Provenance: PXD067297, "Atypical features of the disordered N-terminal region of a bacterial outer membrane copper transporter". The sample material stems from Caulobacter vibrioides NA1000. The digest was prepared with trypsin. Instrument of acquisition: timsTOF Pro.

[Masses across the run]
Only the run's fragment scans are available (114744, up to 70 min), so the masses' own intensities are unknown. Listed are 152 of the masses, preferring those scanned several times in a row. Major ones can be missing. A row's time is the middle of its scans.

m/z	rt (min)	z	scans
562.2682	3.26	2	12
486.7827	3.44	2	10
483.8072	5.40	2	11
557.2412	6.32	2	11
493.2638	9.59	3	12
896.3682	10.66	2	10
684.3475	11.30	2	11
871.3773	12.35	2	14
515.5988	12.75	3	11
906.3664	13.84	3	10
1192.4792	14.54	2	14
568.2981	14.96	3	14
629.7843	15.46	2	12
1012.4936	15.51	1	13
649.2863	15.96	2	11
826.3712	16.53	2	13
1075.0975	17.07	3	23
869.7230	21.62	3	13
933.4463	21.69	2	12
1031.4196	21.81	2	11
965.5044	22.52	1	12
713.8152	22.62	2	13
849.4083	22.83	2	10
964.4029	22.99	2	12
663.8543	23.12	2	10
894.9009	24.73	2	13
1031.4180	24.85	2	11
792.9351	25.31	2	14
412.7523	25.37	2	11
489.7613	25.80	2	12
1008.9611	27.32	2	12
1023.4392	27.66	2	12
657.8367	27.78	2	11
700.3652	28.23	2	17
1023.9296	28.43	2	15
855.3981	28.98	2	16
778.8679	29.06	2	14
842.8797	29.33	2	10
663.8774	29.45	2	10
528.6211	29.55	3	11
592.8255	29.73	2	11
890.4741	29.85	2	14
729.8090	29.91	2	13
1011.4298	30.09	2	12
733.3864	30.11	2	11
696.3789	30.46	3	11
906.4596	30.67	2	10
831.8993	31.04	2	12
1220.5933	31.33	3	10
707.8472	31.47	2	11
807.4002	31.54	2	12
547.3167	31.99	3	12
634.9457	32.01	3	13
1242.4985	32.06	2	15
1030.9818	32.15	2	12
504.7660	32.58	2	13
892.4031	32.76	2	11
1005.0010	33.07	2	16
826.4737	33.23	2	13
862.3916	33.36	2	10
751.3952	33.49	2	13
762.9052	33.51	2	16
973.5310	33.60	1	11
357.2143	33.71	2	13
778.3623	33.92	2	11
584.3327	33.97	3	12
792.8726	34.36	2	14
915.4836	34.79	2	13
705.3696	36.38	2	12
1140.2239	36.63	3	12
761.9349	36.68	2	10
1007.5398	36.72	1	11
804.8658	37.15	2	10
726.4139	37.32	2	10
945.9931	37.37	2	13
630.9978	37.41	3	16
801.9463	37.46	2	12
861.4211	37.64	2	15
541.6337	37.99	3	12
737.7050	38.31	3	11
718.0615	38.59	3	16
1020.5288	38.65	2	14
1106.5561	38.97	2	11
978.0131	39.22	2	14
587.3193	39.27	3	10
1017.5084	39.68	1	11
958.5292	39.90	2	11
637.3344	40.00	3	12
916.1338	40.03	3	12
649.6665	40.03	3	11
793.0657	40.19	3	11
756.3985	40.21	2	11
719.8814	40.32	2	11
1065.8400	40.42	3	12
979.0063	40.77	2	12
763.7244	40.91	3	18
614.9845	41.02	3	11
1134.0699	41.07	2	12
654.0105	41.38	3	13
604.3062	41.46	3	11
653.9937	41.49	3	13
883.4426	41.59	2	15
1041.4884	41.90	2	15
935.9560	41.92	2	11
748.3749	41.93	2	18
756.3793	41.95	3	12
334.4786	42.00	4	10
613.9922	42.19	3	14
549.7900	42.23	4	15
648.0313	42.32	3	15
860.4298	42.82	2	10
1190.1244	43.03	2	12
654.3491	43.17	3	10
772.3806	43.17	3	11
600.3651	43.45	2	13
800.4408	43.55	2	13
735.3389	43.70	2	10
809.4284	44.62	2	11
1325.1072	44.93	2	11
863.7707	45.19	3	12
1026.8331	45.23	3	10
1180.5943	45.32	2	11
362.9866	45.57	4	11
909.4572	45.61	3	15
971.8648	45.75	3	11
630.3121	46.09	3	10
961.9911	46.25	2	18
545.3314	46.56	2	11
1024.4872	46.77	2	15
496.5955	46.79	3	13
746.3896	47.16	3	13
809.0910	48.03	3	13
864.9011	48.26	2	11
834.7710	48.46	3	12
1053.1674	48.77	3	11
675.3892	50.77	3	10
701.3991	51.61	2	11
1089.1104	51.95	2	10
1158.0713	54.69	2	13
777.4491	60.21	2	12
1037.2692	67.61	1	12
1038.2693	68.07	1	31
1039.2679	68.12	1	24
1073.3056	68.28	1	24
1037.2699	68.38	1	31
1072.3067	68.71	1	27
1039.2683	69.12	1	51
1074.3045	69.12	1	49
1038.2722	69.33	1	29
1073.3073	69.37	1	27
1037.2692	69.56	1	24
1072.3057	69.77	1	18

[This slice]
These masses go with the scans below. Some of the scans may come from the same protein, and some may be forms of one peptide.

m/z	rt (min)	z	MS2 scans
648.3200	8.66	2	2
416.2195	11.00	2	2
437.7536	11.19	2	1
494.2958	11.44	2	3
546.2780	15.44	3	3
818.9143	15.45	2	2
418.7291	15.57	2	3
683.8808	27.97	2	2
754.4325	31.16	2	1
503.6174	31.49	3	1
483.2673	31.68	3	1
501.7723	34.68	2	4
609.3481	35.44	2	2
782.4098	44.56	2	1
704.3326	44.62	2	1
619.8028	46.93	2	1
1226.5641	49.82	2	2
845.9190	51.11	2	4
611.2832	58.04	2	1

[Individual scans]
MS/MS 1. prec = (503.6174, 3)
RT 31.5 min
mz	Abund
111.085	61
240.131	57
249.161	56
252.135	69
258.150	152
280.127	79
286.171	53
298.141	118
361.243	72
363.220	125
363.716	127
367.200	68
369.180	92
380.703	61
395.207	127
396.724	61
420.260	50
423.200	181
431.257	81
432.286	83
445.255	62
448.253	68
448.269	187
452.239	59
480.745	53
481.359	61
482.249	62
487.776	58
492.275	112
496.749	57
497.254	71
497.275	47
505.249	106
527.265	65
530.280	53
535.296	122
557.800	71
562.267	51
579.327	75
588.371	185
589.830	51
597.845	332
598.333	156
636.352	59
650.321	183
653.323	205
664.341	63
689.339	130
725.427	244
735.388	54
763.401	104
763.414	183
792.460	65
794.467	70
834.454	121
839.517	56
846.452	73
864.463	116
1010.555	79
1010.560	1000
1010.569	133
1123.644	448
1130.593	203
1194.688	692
Best candidate: QSVAIN[+0.9840]GIHGVALTK, very strong
Source protein: Adenylosuccinate synthetase (purA, B8H3C9)
Explained peaks: y6-NH3 2+ = 286.171, b3-NH3 = 298.141, y3 = 361.243, y7 2+ = 363.220, b4-NH3 = 369.180, internal N[+0.9840]GIH = 423.200, y4 = 432.286, y9 2+ = 448.269, b9-H2O 2+ = 452.239, b10-H2O 2+ = 480.745, y10-NH3 2+ = 497.275, b11-H2O 2+ = 530.280, y6 = 588.371, y12 2+ = 597.845, b7-H2O = 653.323, y7 = 725.427, y10 = 1010.560, y11 = 1123.644, b12-H2O = 1130.593, y12 = 1194.688

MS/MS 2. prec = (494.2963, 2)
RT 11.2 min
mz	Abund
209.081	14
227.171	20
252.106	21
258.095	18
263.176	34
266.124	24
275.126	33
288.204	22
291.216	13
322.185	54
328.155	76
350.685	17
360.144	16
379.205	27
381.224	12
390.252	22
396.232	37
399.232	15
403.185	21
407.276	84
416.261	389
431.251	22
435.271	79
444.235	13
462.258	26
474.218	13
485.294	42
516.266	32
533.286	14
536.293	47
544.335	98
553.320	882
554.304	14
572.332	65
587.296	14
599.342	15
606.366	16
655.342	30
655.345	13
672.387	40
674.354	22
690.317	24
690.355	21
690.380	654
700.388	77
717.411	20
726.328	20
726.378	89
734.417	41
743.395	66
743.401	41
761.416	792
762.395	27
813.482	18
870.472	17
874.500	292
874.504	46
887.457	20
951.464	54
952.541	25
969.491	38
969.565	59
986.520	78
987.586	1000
Best candidate: LLAHHGALR, very strong
Source protein: Adenylosuccinate synthetase (purA, B8H3C9)
Explained peaks: internal HGA = 266.124, internal HH = 275.126, y2 = 288.204, internal LAH = 322.185, y4-NH3 = 399.232, internal AHHG = 403.185, a4 = 407.276, y4 = 416.261, b4 = 435.271, prec-H2O 2+ = 485.294, y5-NH3 = 536.293, a5 = 544.335, y5 = 553.320, b5 = 572.332, y6 = 690.380, b7 = 700.388, y7 = 761.416, y8 = 874.500, prec = 987.586

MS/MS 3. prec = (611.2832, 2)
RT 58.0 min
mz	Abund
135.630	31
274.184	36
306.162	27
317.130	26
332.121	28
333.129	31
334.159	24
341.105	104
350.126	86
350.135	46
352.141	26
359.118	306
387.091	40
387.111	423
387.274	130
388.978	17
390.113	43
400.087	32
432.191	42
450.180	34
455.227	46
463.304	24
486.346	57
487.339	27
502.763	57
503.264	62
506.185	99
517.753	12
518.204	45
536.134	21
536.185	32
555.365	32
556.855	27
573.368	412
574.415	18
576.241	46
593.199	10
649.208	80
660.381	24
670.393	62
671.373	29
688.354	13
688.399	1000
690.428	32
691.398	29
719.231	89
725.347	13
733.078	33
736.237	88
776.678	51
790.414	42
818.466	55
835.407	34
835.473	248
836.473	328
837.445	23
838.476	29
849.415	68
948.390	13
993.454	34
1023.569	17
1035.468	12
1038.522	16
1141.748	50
Best candidate: C[+39.9949]GWFDSVLVR, weak
Source protein: Adenylosuccinate synthetase (purA, B8H3C9), if the peptide is right
Explained peaks: y2 = 274.184, internal FDS-H2O = 332.121, internal FDS = 350.135, a3 = 359.118, b3 = 387.111, y3 = 387.274, y4 = 486.346, y8-NH3 2+ = 502.763, y8-NH3 2+ iso1 = 503.264, y5-H2O = 555.365, y5 = 573.368, b5 = 649.208, y6-H2O = 670.393, y6-NH3 = 671.373, y6 = 688.399, b6 = 736.237, y7 = 835.473, b8 = 948.390

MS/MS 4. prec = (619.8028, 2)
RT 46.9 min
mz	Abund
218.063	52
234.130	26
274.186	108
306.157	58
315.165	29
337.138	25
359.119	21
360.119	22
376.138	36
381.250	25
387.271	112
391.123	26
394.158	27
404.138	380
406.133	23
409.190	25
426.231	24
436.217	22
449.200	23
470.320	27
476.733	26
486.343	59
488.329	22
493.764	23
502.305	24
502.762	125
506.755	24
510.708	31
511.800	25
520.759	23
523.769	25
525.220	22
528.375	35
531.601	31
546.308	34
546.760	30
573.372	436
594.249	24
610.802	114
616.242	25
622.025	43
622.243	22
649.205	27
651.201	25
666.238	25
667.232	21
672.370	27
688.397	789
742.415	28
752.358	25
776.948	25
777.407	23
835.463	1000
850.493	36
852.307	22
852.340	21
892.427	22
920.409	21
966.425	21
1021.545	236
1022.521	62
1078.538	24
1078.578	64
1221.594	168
Best candidate: C[+57.0215]GWFDSVLVR, very strong
Source protein: Adenylosuccinate synthetase (purA, B8H3C9)
Explained peaks: b2 = 218.063, y2 = 274.186, a3 = 376.138, y3 = 387.271, b3 = 404.138, internal FDSV = 449.200, y4 = 486.343, y8-NH3 2+ = 502.762, y5 = 573.372, prec-H2O 2+ = 610.802, b5 = 666.238, y6 = 688.397, y7 = 835.463, b7 = 852.340, y8 = 1021.545, y9 = 1078.578

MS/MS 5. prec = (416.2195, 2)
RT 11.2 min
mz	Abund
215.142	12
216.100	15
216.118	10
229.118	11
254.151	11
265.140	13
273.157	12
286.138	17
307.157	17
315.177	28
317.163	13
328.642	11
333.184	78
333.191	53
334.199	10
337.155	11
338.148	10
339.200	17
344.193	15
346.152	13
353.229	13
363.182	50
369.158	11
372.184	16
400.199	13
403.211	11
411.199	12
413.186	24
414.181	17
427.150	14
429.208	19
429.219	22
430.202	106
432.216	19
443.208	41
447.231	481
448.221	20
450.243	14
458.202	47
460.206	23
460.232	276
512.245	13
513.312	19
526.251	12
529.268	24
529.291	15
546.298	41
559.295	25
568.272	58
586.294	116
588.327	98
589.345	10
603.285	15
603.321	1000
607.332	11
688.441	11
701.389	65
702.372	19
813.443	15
Best candidate: EVGVNTGR, strong
Source protein: Adenylosuccinate synthetase (purA, B8H3C9)
Explained peaks: internal NT = 216.100, b2 = 229.118, y5-NH3 2+ = 265.140, b3 = 286.138, y3-H2O = 315.177, y3 = 333.191, y4-H2O = 429.219, y4-NH3 = 430.202, y4 = 447.231, y5-NH3 = 529.268, y5 = 546.298, y6-NH3 = 586.294, y6 = 603.321

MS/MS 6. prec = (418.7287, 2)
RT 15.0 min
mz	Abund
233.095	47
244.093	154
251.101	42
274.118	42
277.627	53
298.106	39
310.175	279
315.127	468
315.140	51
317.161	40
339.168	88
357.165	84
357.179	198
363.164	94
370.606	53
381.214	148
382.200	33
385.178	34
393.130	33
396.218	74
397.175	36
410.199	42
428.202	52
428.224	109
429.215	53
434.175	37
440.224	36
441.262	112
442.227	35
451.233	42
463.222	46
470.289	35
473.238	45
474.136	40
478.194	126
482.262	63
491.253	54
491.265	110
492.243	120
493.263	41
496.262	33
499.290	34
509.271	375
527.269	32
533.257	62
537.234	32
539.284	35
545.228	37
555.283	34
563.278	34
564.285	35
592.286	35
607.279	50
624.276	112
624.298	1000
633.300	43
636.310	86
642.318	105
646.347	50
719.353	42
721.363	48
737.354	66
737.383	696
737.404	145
Best candidate: VLDQAYK, very strong
Source protein: Adenylosuccinate synthetase (purA, B8H3C9)
Explained peaks: internal DQ = 244.093, y2 = 310.175, internal LDQ = 357.179, internal QAY = 363.164, y3 = 381.214, internal DQAY = 478.194, y4-NH3 = 492.243, y4 = 509.271, y5 = 624.298, y6 = 737.383

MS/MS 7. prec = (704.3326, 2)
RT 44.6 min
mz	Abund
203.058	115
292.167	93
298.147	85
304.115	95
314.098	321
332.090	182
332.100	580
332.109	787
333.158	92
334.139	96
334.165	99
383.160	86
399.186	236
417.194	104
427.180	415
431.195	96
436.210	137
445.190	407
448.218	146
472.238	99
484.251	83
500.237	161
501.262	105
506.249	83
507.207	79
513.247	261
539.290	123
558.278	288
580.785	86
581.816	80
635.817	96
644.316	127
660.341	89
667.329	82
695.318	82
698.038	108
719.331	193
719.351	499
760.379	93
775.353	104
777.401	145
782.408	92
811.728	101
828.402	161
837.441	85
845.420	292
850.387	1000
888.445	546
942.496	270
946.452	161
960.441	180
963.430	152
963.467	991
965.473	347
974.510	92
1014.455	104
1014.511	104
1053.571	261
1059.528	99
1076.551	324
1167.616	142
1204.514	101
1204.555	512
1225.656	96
Best candidate: DDTILMRDPFQG, very strong
Source protein: Adenylosuccinate synthetase (purA, B8H3C9)
Explained peaks: a3 = 304.115, b3-H2O = 314.098, b3 = 332.109, y3-NH3 = 334.139, a4 = 417.194, b4-H2O = 427.180, y4-NH3 = 431.195, b4 = 445.190, y4 = 448.218, b5 = 558.278, y10-NH3 2+ = 580.785, prec-H2O 2+ = 695.318, y6 = 719.351, b7-NH3 = 828.402, b7 = 845.420, y7 = 850.387, y8-NH3 = 946.452, b8 = 960.441, y8 = 963.467, y9-NH3 = 1059.528, y9 = 1076.551, b10 = 1204.555

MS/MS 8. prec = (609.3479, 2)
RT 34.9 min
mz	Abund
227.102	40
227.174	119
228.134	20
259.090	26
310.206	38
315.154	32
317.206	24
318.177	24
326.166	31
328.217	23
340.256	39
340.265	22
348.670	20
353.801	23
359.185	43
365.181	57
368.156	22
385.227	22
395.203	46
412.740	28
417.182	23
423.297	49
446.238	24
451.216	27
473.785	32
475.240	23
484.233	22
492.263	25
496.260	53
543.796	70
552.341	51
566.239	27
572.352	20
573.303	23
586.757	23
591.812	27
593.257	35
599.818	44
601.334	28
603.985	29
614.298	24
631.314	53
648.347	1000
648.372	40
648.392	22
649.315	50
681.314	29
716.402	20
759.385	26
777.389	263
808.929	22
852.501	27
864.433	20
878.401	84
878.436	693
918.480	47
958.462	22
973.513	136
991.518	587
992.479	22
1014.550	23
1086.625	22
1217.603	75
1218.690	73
Best candidate: LILTEPGVGYR, very strong
Source protein: Two-component response regulator kdpE (kdpE, A0A0H3C8M3)
Explained peaks: internal EP = 227.102, b2 = 227.174, b3 = 340.256, y3 = 395.203, b4-H2O = 423.297, y9 2+ = 496.260, y10-H2O 2+ = 543.796, b5-H2O = 552.341, y6-NH3 = 631.314, y6 = 648.347, y7-H2O = 759.385, y7 = 777.389, y8 = 878.436, y9-H2O = 973.513, y9 = 991.518

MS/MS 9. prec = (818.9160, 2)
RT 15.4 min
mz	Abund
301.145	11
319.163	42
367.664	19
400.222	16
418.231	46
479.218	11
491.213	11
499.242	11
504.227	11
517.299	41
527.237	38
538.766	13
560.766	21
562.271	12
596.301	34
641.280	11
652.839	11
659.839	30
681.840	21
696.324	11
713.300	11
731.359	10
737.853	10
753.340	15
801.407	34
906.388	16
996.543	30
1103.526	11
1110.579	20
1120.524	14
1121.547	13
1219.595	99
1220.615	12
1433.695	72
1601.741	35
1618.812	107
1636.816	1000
Best candidate: FQGGHNAGHTLVVDGK, very strong
Source protein: Adenylosuccinate synthetase (purA, B8H3C9)
Explained peaks: y3-H2O = 301.145, y3 = 319.163, y4-H2O = 400.222, y4 = 418.231, a5 = 499.242, b10 2+ = 504.227, y5 = 517.299, b5 = 527.237, b11 2+ = 560.766, b6 = 641.280, y13 2+ = 652.839, b13 2+ = 659.839, b9 = 906.388, y10 = 996.543, y11 = 1110.579, b11 = 1120.524, b12 = 1219.595, b14 = 1433.695, prec = 1636.816

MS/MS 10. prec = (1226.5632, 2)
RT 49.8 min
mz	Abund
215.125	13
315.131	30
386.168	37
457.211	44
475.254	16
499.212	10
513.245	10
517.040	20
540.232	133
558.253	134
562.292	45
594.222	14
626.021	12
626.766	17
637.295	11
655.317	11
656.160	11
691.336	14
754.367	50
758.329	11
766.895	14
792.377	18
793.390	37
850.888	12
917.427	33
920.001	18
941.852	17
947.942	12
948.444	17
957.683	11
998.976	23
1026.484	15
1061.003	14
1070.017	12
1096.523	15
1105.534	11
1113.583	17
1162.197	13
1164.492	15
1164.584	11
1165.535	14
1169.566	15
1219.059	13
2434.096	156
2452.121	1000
Best candidate: DQAAATPVYEEIEGWTESTAGAR, very strong
Source protein: Adenylosuccinate synthetase (purA, B8H3C9)
Explained peaks: b3 = 315.131, b4 = 386.168, b5 = 457.211, y5 = 475.254, b6-H2O = 540.232, b6 = 558.253, y6 = 562.292, b7-H2O = 637.295, b7 = 655.317, y7 = 691.336, b8 = 754.367, y8 = 792.377, b9 = 917.427, y17 2+ = 947.942, y17 2+ iso1 = 948.444, y20-NH3 2+ = 1061.003, y21-NH3 2+ = 1096.523, prec = 2452.121

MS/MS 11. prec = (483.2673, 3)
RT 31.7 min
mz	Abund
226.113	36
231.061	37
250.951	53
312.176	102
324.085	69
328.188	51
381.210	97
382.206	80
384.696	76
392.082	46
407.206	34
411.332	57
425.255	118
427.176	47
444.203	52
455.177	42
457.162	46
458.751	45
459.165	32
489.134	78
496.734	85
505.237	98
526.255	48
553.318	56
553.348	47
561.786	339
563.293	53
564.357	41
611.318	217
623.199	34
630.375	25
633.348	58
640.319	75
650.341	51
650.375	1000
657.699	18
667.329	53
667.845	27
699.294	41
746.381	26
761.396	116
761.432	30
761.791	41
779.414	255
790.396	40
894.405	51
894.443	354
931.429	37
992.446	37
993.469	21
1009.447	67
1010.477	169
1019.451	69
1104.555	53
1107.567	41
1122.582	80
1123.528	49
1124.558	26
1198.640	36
Best candidate: ILVIDDEPQIHR, very strong
Source protein: Two-component response regulator kdpE (kdpE, A0A0H3C8M3)
Explained peaks: internal DD = 231.061, y2 = 312.176, internal VID = 328.188, y6-H2O 2+ = 381.210, y3 = 425.255, y8-NH3 2+ = 496.734, y8 2+ = 505.237, y4 = 553.318, y9 2+ = 561.786, y10 2+ = 611.318, y5-NH3 = 633.348, y5 = 650.375, y11 2+ = 667.845, y6-H2O = 761.396, y6 = 779.414, y7 = 894.443, y8-NH3 = 992.446, y9-H2O = 1104.555

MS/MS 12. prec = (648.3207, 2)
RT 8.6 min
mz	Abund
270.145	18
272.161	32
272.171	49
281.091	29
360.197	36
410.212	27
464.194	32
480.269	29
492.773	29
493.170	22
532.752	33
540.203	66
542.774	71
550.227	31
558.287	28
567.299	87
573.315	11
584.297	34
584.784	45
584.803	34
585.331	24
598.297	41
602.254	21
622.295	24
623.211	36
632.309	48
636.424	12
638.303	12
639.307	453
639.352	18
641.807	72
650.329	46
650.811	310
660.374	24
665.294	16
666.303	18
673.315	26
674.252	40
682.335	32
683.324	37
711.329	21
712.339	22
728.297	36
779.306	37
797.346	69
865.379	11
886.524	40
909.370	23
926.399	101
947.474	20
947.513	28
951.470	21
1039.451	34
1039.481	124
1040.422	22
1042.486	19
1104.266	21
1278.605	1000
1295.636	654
Best candidate: QKLEDDSAHPR, very strong
Source protein: Two-component response regulator kdpE (kdpE, A0A0H3C8M3)
Explained peaks: y2 = 272.171, y4 = 480.269, y5 = 567.299, y10 2+ = 584.297, y10 2+ iso1 = 584.803, prec-H2O 2+ = 639.307, y6-NH3 = 665.294, y6 = 682.335, b6-H2O = 711.329, y7 = 797.346, y8-NH3 = 909.370, y8 = 926.399, y9 = 1039.481, prec = 1295.636

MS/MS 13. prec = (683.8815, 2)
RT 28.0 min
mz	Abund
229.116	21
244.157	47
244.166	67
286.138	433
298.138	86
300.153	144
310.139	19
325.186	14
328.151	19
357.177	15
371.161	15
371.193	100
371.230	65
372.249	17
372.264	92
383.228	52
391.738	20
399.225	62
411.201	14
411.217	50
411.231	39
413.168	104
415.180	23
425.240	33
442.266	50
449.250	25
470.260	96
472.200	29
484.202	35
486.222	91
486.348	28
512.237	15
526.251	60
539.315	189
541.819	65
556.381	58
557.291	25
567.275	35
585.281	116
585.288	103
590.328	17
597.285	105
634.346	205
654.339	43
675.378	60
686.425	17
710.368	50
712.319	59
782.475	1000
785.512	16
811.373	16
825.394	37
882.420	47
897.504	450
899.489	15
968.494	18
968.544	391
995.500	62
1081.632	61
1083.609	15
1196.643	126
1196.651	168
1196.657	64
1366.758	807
Best candidate: VADLADPEALKPK, very strong
Source protein: Adenylosuccinate synthetase (purA, B8H3C9)
Explained peaks: internal DL = 229.116, y2 = 244.166, b3 = 286.138, internal PEA = 298.138, internal ADL = 300.153, internal ADLA = 371.193, a4 = 371.230, y3 = 372.264, y7-NH3 2+ = 383.228, y7 2+ = 391.738, b4 = 399.225, internal ADPE = 413.168, internal DLAD = 415.180, a5 = 442.266, y8 2+ = 449.250, b5 = 470.260, internal PEALK = 539.315, y5 = 556.381, a6 = 557.291, b6-H2O = 567.275, b6 = 585.288, y11-NH3 2+ = 590.328, y12 2+ = 634.346, prec-NH3 2+ = 675.378, y7 = 782.475, b8 = 811.373, b9 = 882.420, y8 = 897.504, y9 = 968.544, b10 = 995.500, y10 = 1081.632, y11 = 1196.651, prec = 1366.758

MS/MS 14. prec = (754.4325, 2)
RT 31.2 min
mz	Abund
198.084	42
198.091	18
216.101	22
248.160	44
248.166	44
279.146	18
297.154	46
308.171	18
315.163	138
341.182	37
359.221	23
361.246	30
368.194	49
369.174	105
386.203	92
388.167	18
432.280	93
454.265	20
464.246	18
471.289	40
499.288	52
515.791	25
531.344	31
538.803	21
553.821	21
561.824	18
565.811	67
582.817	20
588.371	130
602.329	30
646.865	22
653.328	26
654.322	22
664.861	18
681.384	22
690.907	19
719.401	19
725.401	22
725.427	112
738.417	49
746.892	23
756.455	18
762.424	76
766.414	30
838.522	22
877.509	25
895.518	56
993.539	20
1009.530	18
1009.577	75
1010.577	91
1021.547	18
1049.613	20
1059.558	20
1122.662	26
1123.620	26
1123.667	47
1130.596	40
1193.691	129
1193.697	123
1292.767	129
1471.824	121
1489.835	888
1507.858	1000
Compared with scan 1, the neutral mass is about 0.98 Da lighter. The peaks in common include that scan's y3, y4, y6 and y7. Shifted by that mass: that scan's y10 to 1009.577, y11 to 1122.662, y12 to 1193.697.
Best candidate: QSVAINGIHGVALTK, very strong
Source protein: Adenylosuccinate synthetase (purA, B8H3C9)
Explained peaks: b2-H2O = 198.091, b2 = 216.101, y2 = 248.160, b3-H2O = 297.154, internal GIH = 308.171, b3 = 315.163, y3 = 361.246, b4-H2O = 368.194, b4-NH3 = 369.174, b4 = 386.203, y4 = 432.280, a5 = 471.289, b5 = 499.288, y5 = 531.344, b11 2+ = 538.803, y11 2+ = 561.824, b12-NH3 2+ = 565.811, y6 = 588.371, b7-NH3 = 653.328, b14 2+ = 681.384, y7 = 725.427, b8-NH3 = 766.414, y8 = 838.522, y9-H2O = 877.509, y10 = 1009.577, y10 iso1 = 1010.577, b11-NH3 = 1059.558, y11 = 1122.662, b12-NH3 = 1130.596, y12 = 1193.697, y13 = 1292.767, prec = 1507.858

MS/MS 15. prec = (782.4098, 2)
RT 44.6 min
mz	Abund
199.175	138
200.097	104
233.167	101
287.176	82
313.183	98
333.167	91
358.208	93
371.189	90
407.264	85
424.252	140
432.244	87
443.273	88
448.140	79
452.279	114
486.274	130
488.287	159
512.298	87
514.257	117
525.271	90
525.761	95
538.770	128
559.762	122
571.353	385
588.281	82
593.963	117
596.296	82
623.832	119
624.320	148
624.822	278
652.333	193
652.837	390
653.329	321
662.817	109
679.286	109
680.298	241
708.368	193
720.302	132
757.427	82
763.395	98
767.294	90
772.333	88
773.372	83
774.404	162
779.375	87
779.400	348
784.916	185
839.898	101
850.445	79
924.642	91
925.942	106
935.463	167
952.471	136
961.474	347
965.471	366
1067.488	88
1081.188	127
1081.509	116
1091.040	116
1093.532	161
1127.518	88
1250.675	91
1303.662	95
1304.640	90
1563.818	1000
Best candidate: FLGPALDAAGYEALR, very strong
Source protein: Two-component response regulator kdpE (kdpE, A0A0H3C8M3)
Explained peaks: a2 = 233.167, b5 = 486.274, y4 = 488.287, y12 2+ = 623.832, y13 2+ = 652.333, y6 = 708.368, y7 = 779.400, y8 = 850.445, y9 = 965.471, y13 = 1303.662, prec = 1563.818
Further peaks fit a co-eluting peptide: DFNYKDVANIAGTGVVDQDFR [z=3] - y5 = 680.298, y6 = 779.375, y8 = 935.463, b9 = 1067.488, y10 = 1093.532

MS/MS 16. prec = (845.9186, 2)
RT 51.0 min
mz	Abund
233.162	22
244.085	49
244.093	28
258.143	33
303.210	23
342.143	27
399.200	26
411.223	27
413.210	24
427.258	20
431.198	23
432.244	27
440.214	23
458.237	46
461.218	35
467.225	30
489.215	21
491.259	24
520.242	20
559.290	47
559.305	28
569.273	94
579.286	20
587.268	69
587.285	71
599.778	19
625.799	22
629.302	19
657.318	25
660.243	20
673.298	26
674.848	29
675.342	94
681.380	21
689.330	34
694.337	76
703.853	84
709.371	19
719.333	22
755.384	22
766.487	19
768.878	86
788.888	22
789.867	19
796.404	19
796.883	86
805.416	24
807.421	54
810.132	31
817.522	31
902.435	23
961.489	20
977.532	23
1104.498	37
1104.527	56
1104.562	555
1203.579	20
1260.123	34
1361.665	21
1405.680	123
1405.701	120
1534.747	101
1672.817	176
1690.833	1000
Best candidate: VGEGPFPAELFDEVGK, very strong
Source protein: Adenylosuccinate synthetase (purA, B8H3C9)
Explained peaks: internal GEG = 244.093, a3 = 258.143, internal GPFP = 399.200, internal PAEL = 411.223, y4 = 432.244, b5 = 440.214, a6 = 559.290, b6-H2O = 569.273, b6 = 587.285, y12 2+ = 674.848, y6 = 694.337, b8 = 755.384, y7 = 807.421, y10 = 1104.562, y13 = 1405.701, y14 = 1534.747, prec = 1690.833

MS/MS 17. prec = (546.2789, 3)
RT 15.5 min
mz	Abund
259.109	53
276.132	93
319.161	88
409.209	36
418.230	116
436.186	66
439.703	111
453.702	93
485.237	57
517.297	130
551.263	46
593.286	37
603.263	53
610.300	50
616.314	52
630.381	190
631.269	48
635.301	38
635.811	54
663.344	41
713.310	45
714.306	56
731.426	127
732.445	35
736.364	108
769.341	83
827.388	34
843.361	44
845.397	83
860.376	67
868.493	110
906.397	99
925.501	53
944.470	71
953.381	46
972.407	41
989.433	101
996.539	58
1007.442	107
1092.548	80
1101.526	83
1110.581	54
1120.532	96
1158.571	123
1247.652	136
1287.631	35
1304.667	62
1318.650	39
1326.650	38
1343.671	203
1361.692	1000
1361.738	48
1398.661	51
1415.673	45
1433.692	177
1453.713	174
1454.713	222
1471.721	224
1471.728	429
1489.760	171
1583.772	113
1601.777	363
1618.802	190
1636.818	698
Same neutral mass as scan 9, in a different charge state and at about the same time. Recurring here: that scan's b9, b11, b14, y3, y4, y5, y10 and y11.
Best candidate: FQGGHNAGHTLVVDGK, very strong
Source protein: Adenylosuccinate synthetase (purA, B8H3C9)
Explained peaks: b2-NH3 = 259.109, b2 = 276.132, y3 = 319.161, y4 = 418.230, b9 2+ = 453.702, y5 = 517.297, b12 2+ = 610.300, y6 = 630.381, y7 = 731.426, y15-H2O 2+ = 736.364, b8 = 769.341, y8 = 868.493, b9 = 906.397, y9 = 925.501, b10-H2O = 989.433, y10 = 996.539, b10 = 1007.442, y11 = 1110.581, b11 = 1120.532, y12 = 1247.652, y13-NH3 = 1287.631, y13 = 1304.667, b13 = 1318.650, y14-H2O = 1343.671, y14 = 1361.692, b14-H2O = 1415.673, b14 = 1433.692, y15-H2O = 1471.728, y15 = 1489.760, prec = 1636.818

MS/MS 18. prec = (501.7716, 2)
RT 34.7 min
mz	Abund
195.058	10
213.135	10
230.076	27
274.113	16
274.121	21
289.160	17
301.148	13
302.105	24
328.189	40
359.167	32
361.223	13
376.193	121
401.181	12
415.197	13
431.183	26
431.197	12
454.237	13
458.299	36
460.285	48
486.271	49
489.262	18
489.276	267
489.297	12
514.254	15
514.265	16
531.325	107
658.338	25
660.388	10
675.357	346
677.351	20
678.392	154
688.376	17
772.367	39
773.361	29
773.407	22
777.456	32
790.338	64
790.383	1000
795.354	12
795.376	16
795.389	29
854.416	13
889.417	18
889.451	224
Best candidate: IVDWLSNR, very strong
Source protein: Adenylosuccinate synthetase (purA, B8H3C9)
Explained peaks: y2 = 289.160, b3 = 328.189, y3-NH3 = 359.167, y3 = 376.193, internal VDW = 401.181, internal DWL = 415.197, a4 = 486.271, y4 = 489.276, b4 = 514.265, y5 = 675.357, y6-H2O = 772.367, y6-NH3 = 773.361, y6 = 790.383, y7 = 889.451

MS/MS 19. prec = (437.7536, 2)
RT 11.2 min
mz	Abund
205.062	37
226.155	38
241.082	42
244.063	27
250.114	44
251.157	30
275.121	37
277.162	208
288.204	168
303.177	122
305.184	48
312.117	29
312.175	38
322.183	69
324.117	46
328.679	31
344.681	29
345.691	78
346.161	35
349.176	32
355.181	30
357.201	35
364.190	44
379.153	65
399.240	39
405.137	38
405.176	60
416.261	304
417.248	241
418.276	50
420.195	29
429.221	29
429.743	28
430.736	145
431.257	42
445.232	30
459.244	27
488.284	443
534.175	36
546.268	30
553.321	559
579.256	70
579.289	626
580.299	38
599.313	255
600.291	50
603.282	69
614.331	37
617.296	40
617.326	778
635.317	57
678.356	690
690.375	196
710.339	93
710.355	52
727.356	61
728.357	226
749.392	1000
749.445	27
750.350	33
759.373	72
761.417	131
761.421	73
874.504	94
Against scan 2, this peptide measures about 113.09 Da lighter. The peaks in common include scan 2's y2, y4, y5, y6 and y7. Moved by the same mass: scan 2's b4 to 322.183 (b3 here), b5 to 459.244 (b4 here).
Best candidate: LAHHGALR, strong
Source protein: Adenylosuccinate synthetase (purA, B8H3C9)
Explained peaks: y5 2+ = 277.162, y2 = 288.204, b3 = 322.183, y6 2+ = 345.691, internal AHH = 346.161, y4-NH3 = 399.240, y4 = 416.261, b4 = 459.244, y5 = 553.321, y6 = 690.375, y7 = 761.417

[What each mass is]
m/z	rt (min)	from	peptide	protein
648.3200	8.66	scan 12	QKLEDDSAHPR	kdpE
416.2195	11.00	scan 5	EVGVNTGR	purA
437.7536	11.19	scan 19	LAHHGALR	purA
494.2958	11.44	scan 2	LLAHHGALR	purA
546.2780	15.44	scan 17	FQGGHNAGHTLVVDGK	purA
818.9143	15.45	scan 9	FQGGHNAGHTLVVDGK	purA
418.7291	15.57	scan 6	VLDQAYK	purA
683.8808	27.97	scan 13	VADLADPEALKPK	purA
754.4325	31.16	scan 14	QSVAINGIHGVALTK	purA
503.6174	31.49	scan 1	QSVAIN[+0.9840]GIHGVALTK	purA
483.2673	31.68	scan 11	ILVIDDEPQIHR	kdpE
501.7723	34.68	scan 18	IVDWLSNR	purA
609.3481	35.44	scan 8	LILTEPGVGYR	kdpE
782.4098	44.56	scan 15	FLGPALDAAGYEALR	kdpE
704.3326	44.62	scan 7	DDTILMRDPFQG	purA
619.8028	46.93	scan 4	C[+57.0215]GWFDSVLVR	purA
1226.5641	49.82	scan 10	DQAAATPVYEEIEGWTESTAGAR	purA
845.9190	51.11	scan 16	VGEGPFPAELFDEVGK	purA
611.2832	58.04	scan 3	C[+39.9949]GWFDSVLVR (only a guess)	purA, if the peptide is right

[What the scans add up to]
- Scans 1, 2, 4, 5, 6, 7, 9, 10, 13, 14, 16, 17, 18 and 19: 12 peptides of Adenylosuccinate synthetase (purA, B8H3C9). These scans cover residues 19-26, 33-48, 147-159, 163-171, 205-211, 271-286, 294-301, 305-329, 361-383 and 417-428 of its 428 residues. Scan 3 may belong here too.
- Scans 8, 11, 12 and 15: 4 peptides of Two-component response regulator kdpE (kdpE, A0A0H3C8M3). These scans cover residues 8-34 and 205-226 of its 232 residues.